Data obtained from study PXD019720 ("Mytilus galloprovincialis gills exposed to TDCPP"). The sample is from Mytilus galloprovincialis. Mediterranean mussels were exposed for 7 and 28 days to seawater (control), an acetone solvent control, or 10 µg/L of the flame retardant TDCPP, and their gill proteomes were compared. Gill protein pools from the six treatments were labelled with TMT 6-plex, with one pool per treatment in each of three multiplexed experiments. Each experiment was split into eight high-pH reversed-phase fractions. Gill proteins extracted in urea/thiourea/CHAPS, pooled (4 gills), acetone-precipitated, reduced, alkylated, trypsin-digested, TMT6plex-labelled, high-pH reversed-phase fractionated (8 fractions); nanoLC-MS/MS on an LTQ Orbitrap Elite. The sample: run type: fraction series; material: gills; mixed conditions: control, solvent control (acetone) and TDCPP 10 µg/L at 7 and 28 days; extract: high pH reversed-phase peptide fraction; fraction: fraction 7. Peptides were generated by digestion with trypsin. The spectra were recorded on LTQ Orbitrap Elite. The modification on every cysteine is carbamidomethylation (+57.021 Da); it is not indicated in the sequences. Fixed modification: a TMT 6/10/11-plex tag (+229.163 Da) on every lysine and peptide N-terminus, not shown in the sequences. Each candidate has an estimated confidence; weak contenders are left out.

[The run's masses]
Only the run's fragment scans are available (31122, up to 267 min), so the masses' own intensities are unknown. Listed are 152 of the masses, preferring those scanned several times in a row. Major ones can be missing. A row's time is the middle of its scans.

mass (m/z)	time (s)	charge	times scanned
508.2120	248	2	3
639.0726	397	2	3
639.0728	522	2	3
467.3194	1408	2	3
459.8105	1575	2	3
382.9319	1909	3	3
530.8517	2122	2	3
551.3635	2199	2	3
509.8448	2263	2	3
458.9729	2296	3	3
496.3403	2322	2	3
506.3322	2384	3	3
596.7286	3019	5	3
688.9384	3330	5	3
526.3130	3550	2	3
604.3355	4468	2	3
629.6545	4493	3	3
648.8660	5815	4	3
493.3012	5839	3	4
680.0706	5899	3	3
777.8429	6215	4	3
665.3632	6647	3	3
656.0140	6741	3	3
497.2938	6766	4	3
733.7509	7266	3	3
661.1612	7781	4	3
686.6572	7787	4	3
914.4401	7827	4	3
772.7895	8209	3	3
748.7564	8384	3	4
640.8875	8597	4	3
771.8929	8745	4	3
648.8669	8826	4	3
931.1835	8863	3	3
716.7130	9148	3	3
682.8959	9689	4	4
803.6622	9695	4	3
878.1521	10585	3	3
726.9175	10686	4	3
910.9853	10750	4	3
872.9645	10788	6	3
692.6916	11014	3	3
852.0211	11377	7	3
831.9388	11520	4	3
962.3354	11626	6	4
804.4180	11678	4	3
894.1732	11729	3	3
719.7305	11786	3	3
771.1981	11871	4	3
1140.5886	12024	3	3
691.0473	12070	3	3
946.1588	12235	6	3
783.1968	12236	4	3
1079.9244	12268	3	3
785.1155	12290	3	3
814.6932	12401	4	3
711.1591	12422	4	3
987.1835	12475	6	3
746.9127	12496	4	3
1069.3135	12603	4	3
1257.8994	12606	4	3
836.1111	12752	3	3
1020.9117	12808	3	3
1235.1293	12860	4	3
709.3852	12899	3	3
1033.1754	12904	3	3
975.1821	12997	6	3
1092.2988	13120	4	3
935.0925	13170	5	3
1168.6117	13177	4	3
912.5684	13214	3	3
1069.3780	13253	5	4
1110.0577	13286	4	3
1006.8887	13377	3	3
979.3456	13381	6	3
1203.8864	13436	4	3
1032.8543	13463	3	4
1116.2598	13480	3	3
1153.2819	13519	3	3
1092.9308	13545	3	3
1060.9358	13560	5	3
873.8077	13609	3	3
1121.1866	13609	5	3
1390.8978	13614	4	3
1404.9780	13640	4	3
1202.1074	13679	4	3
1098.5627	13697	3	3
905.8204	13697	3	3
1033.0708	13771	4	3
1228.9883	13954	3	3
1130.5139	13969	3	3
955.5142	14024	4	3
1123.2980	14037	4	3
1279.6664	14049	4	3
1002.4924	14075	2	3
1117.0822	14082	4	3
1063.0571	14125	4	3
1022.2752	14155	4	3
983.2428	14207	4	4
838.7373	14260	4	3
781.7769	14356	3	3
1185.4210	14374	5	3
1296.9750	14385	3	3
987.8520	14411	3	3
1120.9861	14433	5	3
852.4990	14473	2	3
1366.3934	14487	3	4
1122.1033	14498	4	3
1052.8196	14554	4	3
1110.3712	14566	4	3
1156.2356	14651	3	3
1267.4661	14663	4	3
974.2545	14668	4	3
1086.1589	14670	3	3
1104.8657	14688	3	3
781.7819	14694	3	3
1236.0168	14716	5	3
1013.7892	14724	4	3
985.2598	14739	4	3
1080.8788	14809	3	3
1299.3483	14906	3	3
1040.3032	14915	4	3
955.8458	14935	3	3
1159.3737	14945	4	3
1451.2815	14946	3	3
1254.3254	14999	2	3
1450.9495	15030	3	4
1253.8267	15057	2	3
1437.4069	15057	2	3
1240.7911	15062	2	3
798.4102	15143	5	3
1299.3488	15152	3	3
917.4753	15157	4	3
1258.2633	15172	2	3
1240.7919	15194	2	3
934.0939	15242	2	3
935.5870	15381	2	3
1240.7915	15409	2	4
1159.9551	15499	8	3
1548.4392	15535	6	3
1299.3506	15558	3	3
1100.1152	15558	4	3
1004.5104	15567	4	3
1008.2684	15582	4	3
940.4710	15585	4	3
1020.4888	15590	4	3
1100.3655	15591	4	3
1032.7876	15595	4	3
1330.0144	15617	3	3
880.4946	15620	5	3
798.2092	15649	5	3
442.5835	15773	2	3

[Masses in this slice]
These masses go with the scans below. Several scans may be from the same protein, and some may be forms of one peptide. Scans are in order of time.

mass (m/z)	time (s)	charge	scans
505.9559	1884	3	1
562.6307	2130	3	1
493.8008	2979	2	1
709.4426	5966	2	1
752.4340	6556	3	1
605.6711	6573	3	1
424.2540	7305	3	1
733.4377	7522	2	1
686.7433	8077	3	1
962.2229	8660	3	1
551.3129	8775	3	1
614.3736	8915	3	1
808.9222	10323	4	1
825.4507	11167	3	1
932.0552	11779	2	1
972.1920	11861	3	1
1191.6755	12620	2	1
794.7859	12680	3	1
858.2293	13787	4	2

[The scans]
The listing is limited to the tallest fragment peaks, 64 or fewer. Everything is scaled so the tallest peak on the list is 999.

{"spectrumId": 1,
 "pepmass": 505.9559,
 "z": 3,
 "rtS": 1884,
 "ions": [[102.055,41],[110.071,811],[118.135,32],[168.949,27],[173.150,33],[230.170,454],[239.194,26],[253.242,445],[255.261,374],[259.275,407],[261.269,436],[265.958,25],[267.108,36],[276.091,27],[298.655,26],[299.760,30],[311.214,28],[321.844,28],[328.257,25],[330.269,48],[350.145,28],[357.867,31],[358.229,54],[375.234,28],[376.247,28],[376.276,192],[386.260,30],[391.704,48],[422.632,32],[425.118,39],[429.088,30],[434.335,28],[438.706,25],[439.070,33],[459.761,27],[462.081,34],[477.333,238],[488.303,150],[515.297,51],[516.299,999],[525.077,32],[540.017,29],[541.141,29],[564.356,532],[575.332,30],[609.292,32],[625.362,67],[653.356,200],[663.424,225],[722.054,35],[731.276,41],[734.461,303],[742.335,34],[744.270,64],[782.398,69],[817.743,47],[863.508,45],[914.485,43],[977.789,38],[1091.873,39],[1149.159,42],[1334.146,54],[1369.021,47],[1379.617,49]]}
Sequences that fit:
  QSAHEAVSTK (almost certain)
Protein: dynamin GTPase (MGAL_10B014411, A0A8B6E6Z9)
Assigned peaks: 376.276 = y1, 564.356 = y3, 663.424 = y4, 734.461 = y5, 863.508 = y6, 358.229 = b1, 516.299 = b3, 653.356 = b4, 782.398 = b5, 391.704 = b5²⁺, 488.303 = a3, 625.362 = a4, 267.108 = internal-HE, 102.055 = imm. E, 110.071 = imm. H, 230.170 = whole tag

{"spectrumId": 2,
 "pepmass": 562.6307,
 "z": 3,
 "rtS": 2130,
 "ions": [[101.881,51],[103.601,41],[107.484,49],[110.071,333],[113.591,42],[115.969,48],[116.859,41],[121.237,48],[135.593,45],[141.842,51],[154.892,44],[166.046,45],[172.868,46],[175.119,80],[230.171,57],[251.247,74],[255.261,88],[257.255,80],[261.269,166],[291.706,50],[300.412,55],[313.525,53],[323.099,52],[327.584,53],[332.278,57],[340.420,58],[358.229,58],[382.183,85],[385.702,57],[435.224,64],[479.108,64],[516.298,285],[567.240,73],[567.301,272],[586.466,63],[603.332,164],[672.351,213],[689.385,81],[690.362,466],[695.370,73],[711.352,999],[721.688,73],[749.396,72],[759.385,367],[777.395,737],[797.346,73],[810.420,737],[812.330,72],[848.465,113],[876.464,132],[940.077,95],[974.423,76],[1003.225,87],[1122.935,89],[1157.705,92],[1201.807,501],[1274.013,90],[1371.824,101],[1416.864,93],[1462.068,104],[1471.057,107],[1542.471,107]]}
Sequences that fit:
  AGSASSSVVGSPAHSR (almost certain)
Protein: a variant or close relative of dynamin GTPase (MGAL_10B014411, A0A8B6E6Z9)
Assigned peaks: 175.119 = y1, 567.301 = y5, 711.352 = y7, 810.420 = y8, 358.229 = b2, 516.298 = b4, 603.332 = b5, 690.362 = b6, 777.395 = b7, 876.464 = b8, 382.183 = y3-NH3, 672.351 = b6-H2O, 759.385 = b7-H2O, 749.396 = a7, 848.465 = a8, 110.071 = imm. H, 230.171 = whole tag

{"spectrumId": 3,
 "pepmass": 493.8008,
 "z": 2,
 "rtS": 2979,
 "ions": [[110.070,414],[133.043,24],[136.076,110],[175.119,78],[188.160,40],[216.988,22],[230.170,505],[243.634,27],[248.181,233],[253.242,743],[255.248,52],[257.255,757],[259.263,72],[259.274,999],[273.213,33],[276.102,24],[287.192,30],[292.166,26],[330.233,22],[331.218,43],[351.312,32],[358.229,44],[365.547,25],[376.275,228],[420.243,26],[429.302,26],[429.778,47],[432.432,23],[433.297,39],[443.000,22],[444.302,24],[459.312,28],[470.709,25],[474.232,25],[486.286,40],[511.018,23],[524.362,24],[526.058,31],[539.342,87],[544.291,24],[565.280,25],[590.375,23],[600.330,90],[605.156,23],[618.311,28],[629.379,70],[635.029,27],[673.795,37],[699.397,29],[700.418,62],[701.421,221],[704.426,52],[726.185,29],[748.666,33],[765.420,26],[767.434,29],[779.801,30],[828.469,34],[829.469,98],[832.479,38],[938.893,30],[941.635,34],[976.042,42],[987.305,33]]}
Sequences that fit:
  GAGANVLR (highly likely)
Protein: ADP/ATP translocase (MGAL_10B012675, A0A8B6GV47)
Assigned peaks: 175.119 = y1, 629.379 = y6, 700.418 = y7, 287.192 = b1, 358.229 = b2, 486.286 = b4, 600.330 = b5, 699.397 = b6, 330.233 = a2, 230.170 = whole tag

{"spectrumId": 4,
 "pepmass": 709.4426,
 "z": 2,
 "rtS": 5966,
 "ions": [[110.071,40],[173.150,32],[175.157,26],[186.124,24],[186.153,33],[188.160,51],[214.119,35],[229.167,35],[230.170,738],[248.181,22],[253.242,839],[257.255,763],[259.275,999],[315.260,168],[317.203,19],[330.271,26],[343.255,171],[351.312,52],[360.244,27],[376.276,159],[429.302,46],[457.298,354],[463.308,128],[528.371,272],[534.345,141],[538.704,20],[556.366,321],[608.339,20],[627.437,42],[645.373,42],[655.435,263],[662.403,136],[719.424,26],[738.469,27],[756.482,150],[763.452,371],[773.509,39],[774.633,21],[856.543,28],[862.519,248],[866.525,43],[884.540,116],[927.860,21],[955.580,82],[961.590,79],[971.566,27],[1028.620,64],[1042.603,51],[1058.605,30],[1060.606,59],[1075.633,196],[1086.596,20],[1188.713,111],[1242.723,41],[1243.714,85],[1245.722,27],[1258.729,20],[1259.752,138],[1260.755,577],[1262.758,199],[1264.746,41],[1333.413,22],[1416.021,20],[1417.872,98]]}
Sequences that fit:
  LNVVTQASK (almost certain)
Protein: Contactin 1 (MGAL_10B010122, A0A8B6E9I2)
Assigned peaks: 376.276 = y1, 463.308 = y2, 534.345 = y3, 662.403 = y4, 763.452 = y5, 862.519 = y6, 961.590 = y7, 1075.633 = y8, 343.255 = b1, 457.298 = b2, 556.366 = b3, 655.435 = b4, 756.482 = b5, 884.540 = b6, 955.580 = b7, 1042.603 = b8, 645.373 = y4-NH3, 1058.605 = y8-NH3, 738.469 = b5-H2O, 866.525 = b6-H2O, 315.260 = a1, 429.302 = a2, 528.371 = a3, 627.437 = a4, 856.543 = a6, 1417.872 = precursor, 230.170 = whole tag

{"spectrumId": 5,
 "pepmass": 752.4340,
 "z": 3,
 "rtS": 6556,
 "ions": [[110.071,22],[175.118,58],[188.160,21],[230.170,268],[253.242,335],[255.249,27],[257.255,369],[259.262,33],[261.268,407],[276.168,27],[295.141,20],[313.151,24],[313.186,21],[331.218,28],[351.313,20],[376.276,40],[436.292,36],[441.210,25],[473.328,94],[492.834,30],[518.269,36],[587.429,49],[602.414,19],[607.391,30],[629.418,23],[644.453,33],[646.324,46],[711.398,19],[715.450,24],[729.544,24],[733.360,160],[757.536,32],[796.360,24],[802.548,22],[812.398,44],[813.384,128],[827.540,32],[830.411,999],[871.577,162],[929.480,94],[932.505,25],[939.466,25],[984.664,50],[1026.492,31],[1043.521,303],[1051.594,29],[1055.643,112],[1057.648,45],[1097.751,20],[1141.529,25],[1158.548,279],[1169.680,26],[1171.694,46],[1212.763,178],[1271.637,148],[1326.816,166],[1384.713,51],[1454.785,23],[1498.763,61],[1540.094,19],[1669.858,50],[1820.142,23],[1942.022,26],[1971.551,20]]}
Sequences that fit:
  KGINLLDNVPSQQNTR (almost certain)
Protein: dynamin GTPase (MGAL_10B014411, A0A8B6E6Z9)
Assigned peaks: 175.118 = y1, 276.168 = y2, 518.269 = y4, 646.324 = y5, 733.360 = y6, 830.411 = y7, 929.480 = y8, 1043.521 = y9, 1158.548 = y10, 1271.637 = y11, 1384.713 = y12, 1498.763 = y13, 587.429 = b1, 644.453 = b2, 757.536 = b3, 871.577 = b4, 436.292 = b4²⁺, 984.664 = b5, 492.834 = b5²⁺, 1097.751 = b6, 1212.763 = b7, 1326.816 = b8, 812.398 = y7-H2O, 813.384 = y7-NH3, 1026.492 = y9-NH3, 1141.529 = y10-NH3, 729.544 = a3, 295.141 = internal-PSQ-H2O, 313.151 = internal-PSQ, 441.210 = internal-PSQQ, 230.170 = whole tag

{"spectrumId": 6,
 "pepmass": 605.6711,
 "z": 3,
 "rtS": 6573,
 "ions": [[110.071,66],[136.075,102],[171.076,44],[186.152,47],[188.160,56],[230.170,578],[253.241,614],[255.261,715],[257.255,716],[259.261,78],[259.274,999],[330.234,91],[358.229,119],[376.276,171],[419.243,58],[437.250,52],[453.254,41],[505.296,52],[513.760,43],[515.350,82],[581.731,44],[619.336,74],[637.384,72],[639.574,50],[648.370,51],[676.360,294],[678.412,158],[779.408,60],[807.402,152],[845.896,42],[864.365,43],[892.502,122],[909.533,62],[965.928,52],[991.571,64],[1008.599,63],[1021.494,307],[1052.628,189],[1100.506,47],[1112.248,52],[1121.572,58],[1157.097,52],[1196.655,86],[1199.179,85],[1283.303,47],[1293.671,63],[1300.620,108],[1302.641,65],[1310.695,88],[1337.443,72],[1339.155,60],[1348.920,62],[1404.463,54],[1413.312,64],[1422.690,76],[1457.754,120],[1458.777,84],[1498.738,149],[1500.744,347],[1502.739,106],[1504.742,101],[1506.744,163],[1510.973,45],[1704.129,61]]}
Sequences that fit:
  QFNGMVDVYRK (almost certain)
Protein: ADP/ATP translocase (MGAL_10B012675, A0A8B6GV47)
Assigned peaks: 376.276 = y1, 909.533 = y5, 1008.599 = y6, 1196.655 = y8, 1310.695 = y9, 1457.754 = y10, 358.229 = b1, 505.296 = b2, 619.336 = b3, 676.360 = b4, 807.402 = b5, 1021.494 = b7, 515.350 = y2-NH3, 678.412 = y3-NH3, 892.502 = y5-NH3, 991.571 = y6-NH3, 1293.671 = y9-NH3, 1422.690 = b10-NH3, 330.234 = a1, 779.408 = a5, 136.075 = imm. Y, 230.170 = whole tag

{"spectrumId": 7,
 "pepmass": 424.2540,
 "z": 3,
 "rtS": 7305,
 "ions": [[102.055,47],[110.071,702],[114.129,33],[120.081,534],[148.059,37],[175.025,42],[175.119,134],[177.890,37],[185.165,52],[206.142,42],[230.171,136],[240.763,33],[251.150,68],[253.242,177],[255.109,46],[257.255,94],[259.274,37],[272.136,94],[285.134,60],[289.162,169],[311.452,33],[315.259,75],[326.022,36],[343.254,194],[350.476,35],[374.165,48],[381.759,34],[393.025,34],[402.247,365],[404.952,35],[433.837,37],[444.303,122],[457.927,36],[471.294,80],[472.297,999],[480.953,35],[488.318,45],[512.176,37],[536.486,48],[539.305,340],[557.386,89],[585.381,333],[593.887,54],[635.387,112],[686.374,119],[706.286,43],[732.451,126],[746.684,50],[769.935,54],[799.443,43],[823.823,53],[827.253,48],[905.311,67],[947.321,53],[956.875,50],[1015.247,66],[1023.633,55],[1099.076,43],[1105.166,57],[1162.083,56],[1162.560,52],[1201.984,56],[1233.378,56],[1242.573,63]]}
Sequences that fit:
  LEIFHLNR (almost certain)
Protein: Deleted in malignant brain tumors 1 protein (MGAL_10B091595, A0A8B6G338)
Assigned peaks: 175.119 = y1, 289.162 = y2, 402.247 = y3, 539.305 = y4, 686.374 = y5, 343.254 = b1, 472.297 = b2, 585.381 = b3, 732.451 = b4, 272.136 = y2-NH3, 315.259 = a1, 444.303 = a2, 557.386 = a3, 251.150 = internal-HL, 285.134 = internal-FH, 102.055 = imm. E, 110.071 = imm. H, 120.081 = imm. F, 230.171 = whole tag

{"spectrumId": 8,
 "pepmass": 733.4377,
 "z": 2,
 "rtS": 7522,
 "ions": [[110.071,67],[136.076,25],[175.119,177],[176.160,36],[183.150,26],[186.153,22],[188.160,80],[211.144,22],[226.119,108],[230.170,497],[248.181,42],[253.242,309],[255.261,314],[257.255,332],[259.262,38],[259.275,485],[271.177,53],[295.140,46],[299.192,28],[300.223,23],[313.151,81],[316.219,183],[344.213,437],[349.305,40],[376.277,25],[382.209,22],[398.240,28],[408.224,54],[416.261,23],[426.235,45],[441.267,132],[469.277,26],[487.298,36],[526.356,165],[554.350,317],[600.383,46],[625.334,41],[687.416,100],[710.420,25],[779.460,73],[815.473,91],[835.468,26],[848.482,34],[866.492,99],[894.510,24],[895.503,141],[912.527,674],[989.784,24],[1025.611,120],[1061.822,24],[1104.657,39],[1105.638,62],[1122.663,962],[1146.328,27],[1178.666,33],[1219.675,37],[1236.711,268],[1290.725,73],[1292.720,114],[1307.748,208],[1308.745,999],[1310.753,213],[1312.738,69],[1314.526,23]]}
Sequences that fit:
  NPLPQSLAGAIR (almost certain)
Protein: Contactin 1 (MGAL_10B010122, A0A8B6E9I2)
Assigned peaks: 175.119 = y1, 416.261 = y4, 487.298 = y5, 600.383 = y6, 687.416 = y7, 815.473 = y8, 912.527 = y9, 1025.611 = y10, 1122.663 = y11, 344.213 = b1, 441.267 = b2, 554.350 = b3, 779.460 = b5, 866.492 = b6, 1178.666 = b10, 271.177 = y2-NH3, 894.510 = y9-H2O, 895.503 = y9-NH3, 1104.657 = y11-H2O, 1105.638 = y11-NH3, 848.482 = b6-H2O, 316.219 = a1, 526.356 = a3, 183.150 = internal-PL-CO, 211.144 = internal-PL, 226.119 = internal-PQ, 295.140 = internal-PQS-H2O, 313.151 = internal-PQS, 426.235 = internal-LPQS, 230.170 = whole tag

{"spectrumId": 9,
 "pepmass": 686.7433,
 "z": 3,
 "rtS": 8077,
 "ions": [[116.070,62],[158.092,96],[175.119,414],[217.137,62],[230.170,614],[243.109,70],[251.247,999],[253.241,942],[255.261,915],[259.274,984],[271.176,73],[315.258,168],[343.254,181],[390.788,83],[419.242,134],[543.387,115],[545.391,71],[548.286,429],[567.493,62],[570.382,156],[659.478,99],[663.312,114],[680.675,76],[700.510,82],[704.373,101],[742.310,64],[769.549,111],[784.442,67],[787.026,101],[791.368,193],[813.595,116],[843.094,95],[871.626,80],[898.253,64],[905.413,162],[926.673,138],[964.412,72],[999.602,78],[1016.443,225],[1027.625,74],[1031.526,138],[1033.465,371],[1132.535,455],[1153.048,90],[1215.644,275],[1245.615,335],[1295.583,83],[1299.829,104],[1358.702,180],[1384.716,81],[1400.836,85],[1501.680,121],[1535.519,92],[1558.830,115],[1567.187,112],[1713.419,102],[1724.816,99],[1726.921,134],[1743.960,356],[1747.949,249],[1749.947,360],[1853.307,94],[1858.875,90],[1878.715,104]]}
Sequences that fit:
  IKLLVQNQDEMLR (almost certain)
Protein: ADP/ATP translocase (MGAL_10B012675, A0A8B6GV47)
Assigned peaks: 175.119 = y1, 419.242 = y3, 548.286 = y4, 663.312 = y5, 791.368 = y6, 905.413 = y7, 1033.465 = y8, 1132.535 = y9, 1245.615 = y10, 1358.702 = y11, 343.254 = b1, 700.510 = b2, 813.595 = b3, 926.673 = b4, 158.092 = y1-NH3, 271.176 = y2-NH3, 1016.443 = y8-NH3, 315.258 = a1, 230.170 = whole tag

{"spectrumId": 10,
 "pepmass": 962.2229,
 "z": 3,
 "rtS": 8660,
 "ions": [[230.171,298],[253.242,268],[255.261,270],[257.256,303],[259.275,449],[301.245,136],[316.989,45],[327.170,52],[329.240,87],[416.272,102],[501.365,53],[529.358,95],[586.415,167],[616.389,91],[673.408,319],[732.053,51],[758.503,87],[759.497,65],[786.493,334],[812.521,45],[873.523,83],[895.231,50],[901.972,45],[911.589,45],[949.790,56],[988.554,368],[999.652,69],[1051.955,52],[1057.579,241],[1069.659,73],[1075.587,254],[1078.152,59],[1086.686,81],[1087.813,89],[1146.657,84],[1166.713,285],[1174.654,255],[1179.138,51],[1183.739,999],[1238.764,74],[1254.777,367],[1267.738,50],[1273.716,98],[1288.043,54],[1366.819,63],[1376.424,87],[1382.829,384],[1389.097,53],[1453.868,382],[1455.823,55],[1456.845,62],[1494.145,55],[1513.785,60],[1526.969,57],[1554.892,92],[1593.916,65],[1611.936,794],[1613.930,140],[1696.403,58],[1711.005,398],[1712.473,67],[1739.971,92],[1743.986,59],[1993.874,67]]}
Sequences that fit:
  VSLSGISDSVVGTAQAPSAVSRPIK (almost certain)
Protein: Contactin 1 (MGAL_10B010122, A0A8B6E9I2)
Assigned peaks: 586.415 = y3, 999.652 = y7, 1086.686 = y8, 1183.739 = y9, 1254.777 = y10, 1382.829 = y11, 1453.868 = y12, 1611.936 = y14, 1711.005 = y15, 329.240 = b1, 416.272 = b2, 529.358 = b3, 616.389 = b4, 673.408 = b5, 786.493 = b6, 873.523 = b7, 988.554 = b8, 1075.587 = b9, 1174.654 = b10, 1273.716 = b11, 812.521 = y5-NH3, 911.589 = y6-NH3, 1069.659 = y8-NH3, 1166.713 = y9-NH3, 1593.916 = y14-H2O, 1057.579 = b9-H2O, 301.245 = a1, 501.365 = a3, 758.503 = a6, 1146.657 = a10, 230.171 = whole tag

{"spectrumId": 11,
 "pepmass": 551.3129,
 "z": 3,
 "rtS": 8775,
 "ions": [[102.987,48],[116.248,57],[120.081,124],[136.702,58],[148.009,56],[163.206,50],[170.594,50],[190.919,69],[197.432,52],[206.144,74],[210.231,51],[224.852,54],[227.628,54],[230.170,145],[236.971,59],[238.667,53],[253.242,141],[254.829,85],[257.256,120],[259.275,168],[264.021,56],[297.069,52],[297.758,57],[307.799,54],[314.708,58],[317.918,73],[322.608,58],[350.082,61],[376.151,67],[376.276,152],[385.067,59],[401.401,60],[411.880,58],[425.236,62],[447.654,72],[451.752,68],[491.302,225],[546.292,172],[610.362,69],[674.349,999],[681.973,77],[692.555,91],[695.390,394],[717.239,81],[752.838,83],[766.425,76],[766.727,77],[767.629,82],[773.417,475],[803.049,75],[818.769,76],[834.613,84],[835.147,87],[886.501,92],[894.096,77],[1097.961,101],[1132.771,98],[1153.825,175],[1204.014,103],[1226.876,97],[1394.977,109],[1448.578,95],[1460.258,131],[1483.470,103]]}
Sequences that fit:
  GMAGAGVLAGFDK (almost certain)
Protein: ADP/ATP translocase (MGAL_10B012675, A0A8B6GV47)
Assigned peaks: 376.276 = y1, 491.302 = y2, 695.390 = y4, 766.425 = y5, 546.292 = b4, 674.349 = b6, 773.417 = b7, 886.501 = b8, 120.081 = imm. F, 230.170 = whole tag

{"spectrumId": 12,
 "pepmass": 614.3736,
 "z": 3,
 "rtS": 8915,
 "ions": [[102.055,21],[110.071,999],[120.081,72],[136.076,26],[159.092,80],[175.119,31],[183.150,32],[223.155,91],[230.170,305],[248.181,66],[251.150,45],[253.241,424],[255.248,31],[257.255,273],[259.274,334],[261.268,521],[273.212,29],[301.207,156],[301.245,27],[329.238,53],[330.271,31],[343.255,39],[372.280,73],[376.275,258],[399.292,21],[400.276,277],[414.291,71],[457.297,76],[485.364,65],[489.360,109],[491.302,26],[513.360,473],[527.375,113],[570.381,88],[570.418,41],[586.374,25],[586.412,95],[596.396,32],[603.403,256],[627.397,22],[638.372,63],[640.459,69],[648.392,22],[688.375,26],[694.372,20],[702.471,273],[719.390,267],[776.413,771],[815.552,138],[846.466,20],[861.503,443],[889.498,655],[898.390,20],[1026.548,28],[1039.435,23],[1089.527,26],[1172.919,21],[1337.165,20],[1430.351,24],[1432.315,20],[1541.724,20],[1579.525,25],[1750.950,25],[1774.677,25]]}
Sequences that fit:
  VQFDGIHLVNIK (almost certain)
Protein: Uncharacterized protein (MGAL_10B053150, A0A8B6BKC2)
Assigned peaks: 376.275 = y1, 489.360 = y2, 603.403 = y3, 702.471 = y4, 815.552 = y5, 329.238 = b1, 457.297 = b2, 719.390 = b4, 776.413 = b5, 889.498 = b6, 1026.548 = b7, 586.374 = y3-NH3, 301.245 = a1, 861.503 = a6, 223.155 = internal-IH-CO, 251.150 = internal-IH, 110.071 = imm. H, 120.081 = imm. F, 230.170 = whole tag

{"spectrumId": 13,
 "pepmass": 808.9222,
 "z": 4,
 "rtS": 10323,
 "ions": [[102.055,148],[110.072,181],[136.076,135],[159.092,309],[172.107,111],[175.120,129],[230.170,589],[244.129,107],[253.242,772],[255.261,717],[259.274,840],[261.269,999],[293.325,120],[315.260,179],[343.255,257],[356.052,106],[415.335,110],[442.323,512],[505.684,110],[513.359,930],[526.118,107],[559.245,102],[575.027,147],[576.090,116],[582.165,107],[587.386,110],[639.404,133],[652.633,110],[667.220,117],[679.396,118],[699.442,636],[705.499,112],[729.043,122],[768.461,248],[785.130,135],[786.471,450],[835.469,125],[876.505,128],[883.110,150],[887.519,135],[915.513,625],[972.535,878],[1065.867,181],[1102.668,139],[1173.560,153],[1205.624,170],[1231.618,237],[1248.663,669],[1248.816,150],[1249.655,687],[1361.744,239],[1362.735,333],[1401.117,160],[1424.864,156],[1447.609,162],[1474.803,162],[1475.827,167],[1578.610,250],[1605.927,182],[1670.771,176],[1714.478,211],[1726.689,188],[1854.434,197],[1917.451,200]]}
Sequences that fit:
  IVAWSEGPCTNQWLIGQEECLKR (almost certain)
Protein: N-acetyl-D-glucosamine kinase (MGAL_10B071973, A0A8B6CSN9)
Assigned peaks: 175.120 = y1, 1248.663 = y8, 1361.744 = y9, 343.255 = b1, 442.323 = b2, 513.359 = b3, 699.442 = b4, 786.471 = b5, 915.513 = b6, 972.535 = b7, 1231.618 = y8-NH3, 768.461 = b5-H2O, 315.260 = a1, 887.519 = a6, 102.055 = imm. E, 159.092 = imm. W, 230.170 = whole tag

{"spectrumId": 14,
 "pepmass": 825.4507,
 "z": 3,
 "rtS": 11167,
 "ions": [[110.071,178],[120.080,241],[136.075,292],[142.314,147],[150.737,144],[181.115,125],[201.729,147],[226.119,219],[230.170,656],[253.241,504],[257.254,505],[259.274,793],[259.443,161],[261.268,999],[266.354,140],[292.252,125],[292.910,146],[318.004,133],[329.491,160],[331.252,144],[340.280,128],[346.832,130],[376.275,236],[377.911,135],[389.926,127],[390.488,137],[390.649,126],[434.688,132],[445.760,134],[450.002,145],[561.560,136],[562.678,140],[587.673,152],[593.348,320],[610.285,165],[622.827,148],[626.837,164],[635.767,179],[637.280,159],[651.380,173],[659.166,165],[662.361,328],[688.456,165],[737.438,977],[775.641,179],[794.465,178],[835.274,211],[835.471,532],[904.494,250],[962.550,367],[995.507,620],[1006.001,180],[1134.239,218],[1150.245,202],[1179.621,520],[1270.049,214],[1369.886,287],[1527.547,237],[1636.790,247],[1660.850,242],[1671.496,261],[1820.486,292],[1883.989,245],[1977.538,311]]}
Sequences that fit:
  SLYLECLAIGYPQPTYK (more likely than not)
Protein: Contactin 1 (MGAL_10B010122, A0A8B6E9I2), if the peptide is right
Assigned peaks: 376.275 = y1, 737.438 = y4, 962.550 = y6, 593.348 = b3, 835.471 = b5, 995.507 = b6, 1179.621 = b8, 136.075 = imm. Y, 230.170 = whole tag

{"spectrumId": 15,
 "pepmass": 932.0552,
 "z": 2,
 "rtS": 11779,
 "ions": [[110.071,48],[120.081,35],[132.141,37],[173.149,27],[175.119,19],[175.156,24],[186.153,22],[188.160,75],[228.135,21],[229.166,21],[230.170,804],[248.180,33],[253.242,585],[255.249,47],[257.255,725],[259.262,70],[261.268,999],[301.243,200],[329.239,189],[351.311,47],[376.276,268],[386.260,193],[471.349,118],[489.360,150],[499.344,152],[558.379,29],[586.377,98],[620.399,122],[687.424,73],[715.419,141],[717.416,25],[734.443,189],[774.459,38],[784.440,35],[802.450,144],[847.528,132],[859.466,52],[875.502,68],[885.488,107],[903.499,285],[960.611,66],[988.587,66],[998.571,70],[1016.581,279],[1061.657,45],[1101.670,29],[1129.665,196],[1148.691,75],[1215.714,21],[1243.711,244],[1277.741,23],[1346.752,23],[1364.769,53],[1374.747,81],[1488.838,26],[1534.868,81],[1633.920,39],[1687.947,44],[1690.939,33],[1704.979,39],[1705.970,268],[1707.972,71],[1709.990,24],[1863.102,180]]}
Sequences that fit:
  VGLSESTLLNMLK (almost certain)
Protein: 60S acidic ribosomal protein P0 (p0, B6ZCB2)
Assigned peaks: 376.276 = y1, 489.360 = y2, 620.399 = y3, 734.443 = y4, 847.528 = y5, 960.611 = y6, 1061.657 = y7, 1148.691 = y8, 1277.741 = y9, 1364.769 = y10, 1534.868 = y12, 329.239 = b1, 386.260 = b2, 499.344 = b3, 586.377 = b4, 715.419 = b5, 802.450 = b6, 903.499 = b7, 1016.581 = b8, 1129.665 = b9, 1243.711 = b10, 1374.747 = b11, 717.416 = y4-NH3, 1346.752 = y10-H2O, 784.440 = b6-H2O, 885.488 = b7-H2O, 998.571 = b8-H2O, 301.243 = a1, 471.349 = a3, 558.379 = a4, 687.424 = a5, 774.459 = a6, 875.502 = a7, 988.587 = a8, 1101.670 = a9, 1215.714 = a10, 1863.102 = precursor, 228.135 = internal-LN, 230.170 = whole tag

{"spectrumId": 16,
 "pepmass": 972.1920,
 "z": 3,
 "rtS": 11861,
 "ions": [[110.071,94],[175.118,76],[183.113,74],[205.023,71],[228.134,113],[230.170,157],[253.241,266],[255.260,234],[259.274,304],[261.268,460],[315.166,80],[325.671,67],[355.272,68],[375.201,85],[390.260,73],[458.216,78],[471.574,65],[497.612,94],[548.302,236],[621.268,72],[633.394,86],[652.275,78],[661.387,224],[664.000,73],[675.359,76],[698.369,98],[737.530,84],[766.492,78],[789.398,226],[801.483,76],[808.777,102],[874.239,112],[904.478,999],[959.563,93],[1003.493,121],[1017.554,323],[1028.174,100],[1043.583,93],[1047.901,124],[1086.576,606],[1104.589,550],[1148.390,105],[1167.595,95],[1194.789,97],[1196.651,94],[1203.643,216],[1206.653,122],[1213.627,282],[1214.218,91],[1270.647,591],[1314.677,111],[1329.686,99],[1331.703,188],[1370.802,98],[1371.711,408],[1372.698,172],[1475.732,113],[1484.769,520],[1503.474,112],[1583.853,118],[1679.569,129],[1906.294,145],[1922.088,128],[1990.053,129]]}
Sequences that fit: unassigned

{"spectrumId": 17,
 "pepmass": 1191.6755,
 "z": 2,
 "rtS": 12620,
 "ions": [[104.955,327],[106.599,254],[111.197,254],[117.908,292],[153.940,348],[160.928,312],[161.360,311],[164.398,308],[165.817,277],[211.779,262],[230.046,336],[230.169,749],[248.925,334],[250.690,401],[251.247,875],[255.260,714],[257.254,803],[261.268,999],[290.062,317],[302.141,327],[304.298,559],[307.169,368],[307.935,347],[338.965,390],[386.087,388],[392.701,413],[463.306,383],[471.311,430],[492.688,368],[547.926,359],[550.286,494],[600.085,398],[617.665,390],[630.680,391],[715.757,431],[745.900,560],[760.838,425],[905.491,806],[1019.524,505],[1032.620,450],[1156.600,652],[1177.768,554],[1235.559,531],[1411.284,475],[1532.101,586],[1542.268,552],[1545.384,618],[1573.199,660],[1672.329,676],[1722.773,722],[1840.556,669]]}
Sequences that fit:
  QLSFAENFALSGAAAVISK (highly likely)
Protein: ADP/ATP translocase (MGAL_10B012675, A0A8B6GV47)
Assigned peaks: 463.306 = y2, 1032.620 = y9, 471.311 = b2, 905.491 = b6, 1019.524 = b7, 230.169 = whole tag

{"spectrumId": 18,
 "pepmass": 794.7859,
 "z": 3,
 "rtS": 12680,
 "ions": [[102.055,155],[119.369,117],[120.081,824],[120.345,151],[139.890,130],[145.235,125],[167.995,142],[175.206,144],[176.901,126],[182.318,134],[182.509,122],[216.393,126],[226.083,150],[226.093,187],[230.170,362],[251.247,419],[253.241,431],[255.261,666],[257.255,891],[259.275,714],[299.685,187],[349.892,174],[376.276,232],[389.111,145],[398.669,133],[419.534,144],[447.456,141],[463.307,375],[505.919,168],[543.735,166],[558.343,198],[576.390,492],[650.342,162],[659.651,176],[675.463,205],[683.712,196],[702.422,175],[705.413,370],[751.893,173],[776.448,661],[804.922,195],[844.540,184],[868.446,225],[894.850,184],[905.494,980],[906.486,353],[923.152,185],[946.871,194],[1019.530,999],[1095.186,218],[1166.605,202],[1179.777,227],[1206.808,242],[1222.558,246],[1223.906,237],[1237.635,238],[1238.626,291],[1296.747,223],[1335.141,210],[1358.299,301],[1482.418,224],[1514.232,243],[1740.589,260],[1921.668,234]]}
Same neutral mass as scan 17, in a different charge state. Shared peaks include that scan's b6, b7 and y2.
Sequences that fit:
  QLSFAENFALSGAAAVISK (almost certain)
Protein: ADP/ATP translocase (MGAL_10B012675, A0A8B6GV47)
Assigned peaks: 376.276 = y1, 463.307 = y2, 576.390 = y3, 675.463 = y4, 558.343 = b3, 705.413 = b4, 776.448 = b5, 905.494 = b6, 1019.530 = b7, 1166.605 = b8, 1237.635 = b9, 102.055 = imm. E, 120.081 = imm. F, 230.170 = whole tag

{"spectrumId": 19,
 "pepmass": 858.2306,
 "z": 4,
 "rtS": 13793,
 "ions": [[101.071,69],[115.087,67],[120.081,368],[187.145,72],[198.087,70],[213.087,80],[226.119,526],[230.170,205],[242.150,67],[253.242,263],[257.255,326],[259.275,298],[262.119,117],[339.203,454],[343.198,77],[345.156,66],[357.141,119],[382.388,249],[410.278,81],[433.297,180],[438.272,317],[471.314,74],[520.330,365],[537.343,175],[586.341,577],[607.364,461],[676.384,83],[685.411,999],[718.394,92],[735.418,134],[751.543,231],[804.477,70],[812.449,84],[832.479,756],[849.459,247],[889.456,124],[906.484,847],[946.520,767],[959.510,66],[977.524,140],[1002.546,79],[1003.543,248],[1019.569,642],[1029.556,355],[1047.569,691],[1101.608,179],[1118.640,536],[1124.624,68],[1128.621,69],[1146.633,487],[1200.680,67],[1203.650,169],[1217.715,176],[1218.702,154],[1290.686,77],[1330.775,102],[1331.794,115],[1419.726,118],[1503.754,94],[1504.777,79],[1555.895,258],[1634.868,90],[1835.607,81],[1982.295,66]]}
Sequences that fit:
  LQDVFNTVGSETIQLPQIVVIGNQSSGK (almost certain)
Protein: dynamin GTPase (MGAL_10B014411, A0A8B6E6Z9)
Assigned peaks: 433.297 = y2, 520.330 = y3, 607.364 = y4, 735.418 = y5, 849.459 = y6, 906.484 = y7, 1019.569 = y8, 1118.640 = y9, 1217.715 = y10, 1330.775 = y11, 1555.895 = y13, 471.314 = b2, 586.341 = b3, 685.411 = b4, 832.479 = b5, 946.520 = b6, 1047.569 = b7, 1146.633 = b8, 1203.650 = b9, 1290.686 = b10, 1419.726 = b11, 718.394 = y5-NH3, 889.456 = y7-NH3, 1002.546 = y8-NH3, 1101.608 = y9-NH3, 1200.680 = y10-NH3, 1029.556 = b7-H2O, 1128.621 = b8-H2O, 1503.754 = b12-NH3, 804.477 = a5, 226.119 = internal-PQ, 242.150 = internal-IQ, 262.119 = internal-FN, 339.203 = internal-QLP, 343.198 = internal-TIQ, 438.272 = internal-PQIV, 537.343 = internal-PQIVV, 101.071 = imm. Q, 120.081 = imm. F, 230.170 = whole tag

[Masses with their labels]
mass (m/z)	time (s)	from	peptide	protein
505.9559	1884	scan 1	QSAHEAVSTK	dynamin GTPase (A0A8B6E6Z9)
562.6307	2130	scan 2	AGSASSSVVGSPAHSR	a variant or close relative of dynamin GTPase (A0A8B6E6Z9)
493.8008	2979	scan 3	GAGANVLR	ADP/ATP translocase (A0A8B6GV47)
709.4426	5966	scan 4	LNVVTQASK	Contactin 1 (A0A8B6E9I2)
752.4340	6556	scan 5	KGINLLDNVPSQQNTR	dynamin GTPase (A0A8B6E6Z9)
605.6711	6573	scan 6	QFNGMVDVYRK	ADP/ATP translocase (A0A8B6GV47)
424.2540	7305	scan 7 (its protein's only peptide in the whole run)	LEIFHLNR	Deleted in malignant brain tumors 1 protein (A0A8B6G338) (rests on one peptide)
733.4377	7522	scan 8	NPLPQSLAGAIR	Contactin 1 (A0A8B6E9I2)
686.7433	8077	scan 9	IKLLVQNQDEMLR	ADP/ATP translocase (A0A8B6GV47)
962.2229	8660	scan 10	VSLSGISDSVVGTAQAPSAVSRPIK	Contactin 1 (A0A8B6E9I2)
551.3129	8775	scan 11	GMAGAGVLAGFDK	ADP/ATP translocase (A0A8B6GV47)
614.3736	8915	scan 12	VQFDGIHLVNIK	Uncharacterized protein (A0A8B6BKC2)
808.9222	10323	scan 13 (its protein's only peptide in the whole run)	IVAWSEGPCTNQWLIGQEECLKR	N-acetyl-D-glucosamine kinase (A0A8B6CSN9) (rests on one peptide)
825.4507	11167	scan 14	SLYLECLAIGYPQPTYK (uncertain)	Contactin 1 (A0A8B6E9I2), if the peptide is right
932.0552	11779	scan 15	VGLSESTLLNMLK	60S acidic ribosomal protein P0 (B6ZCB2)
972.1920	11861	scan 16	not assigned	-
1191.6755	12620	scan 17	QLSFAENFALSGAAAVISK	ADP/ATP translocase (A0A8B6GV47)
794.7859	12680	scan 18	QLSFAENFALSGAAAVISK	ADP/ATP translocase (A0A8B6GV47)
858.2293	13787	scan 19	LQDVFNTVGSETIQLPQIVVIGNQSSGK	dynamin GTPase (A0A8B6E6Z9)

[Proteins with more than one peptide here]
- Scans 1, 2, 5 and 19: 4 peptides of dynamin GTPase (MGAL_10B014411, A0A8B6E6Z9) or of its close relatives.
- Scans 3, 6, 9, 11, 17 and 18: 5 peptides of ADP/ATP translocase (MGAL_10B012675, A0A8B6GV47). These scans cover residues 4-22, 31-43, 153-163 and 269-289 of its 303 residues.
- Scans 4, 8 and 10: 3 peptides of Contactin 1 (MGAL_10B010122, A0A8B6E9I2). These scans cover residues 373-406 and 604-615 of its 1277 residues. Scan 14 may belong here too.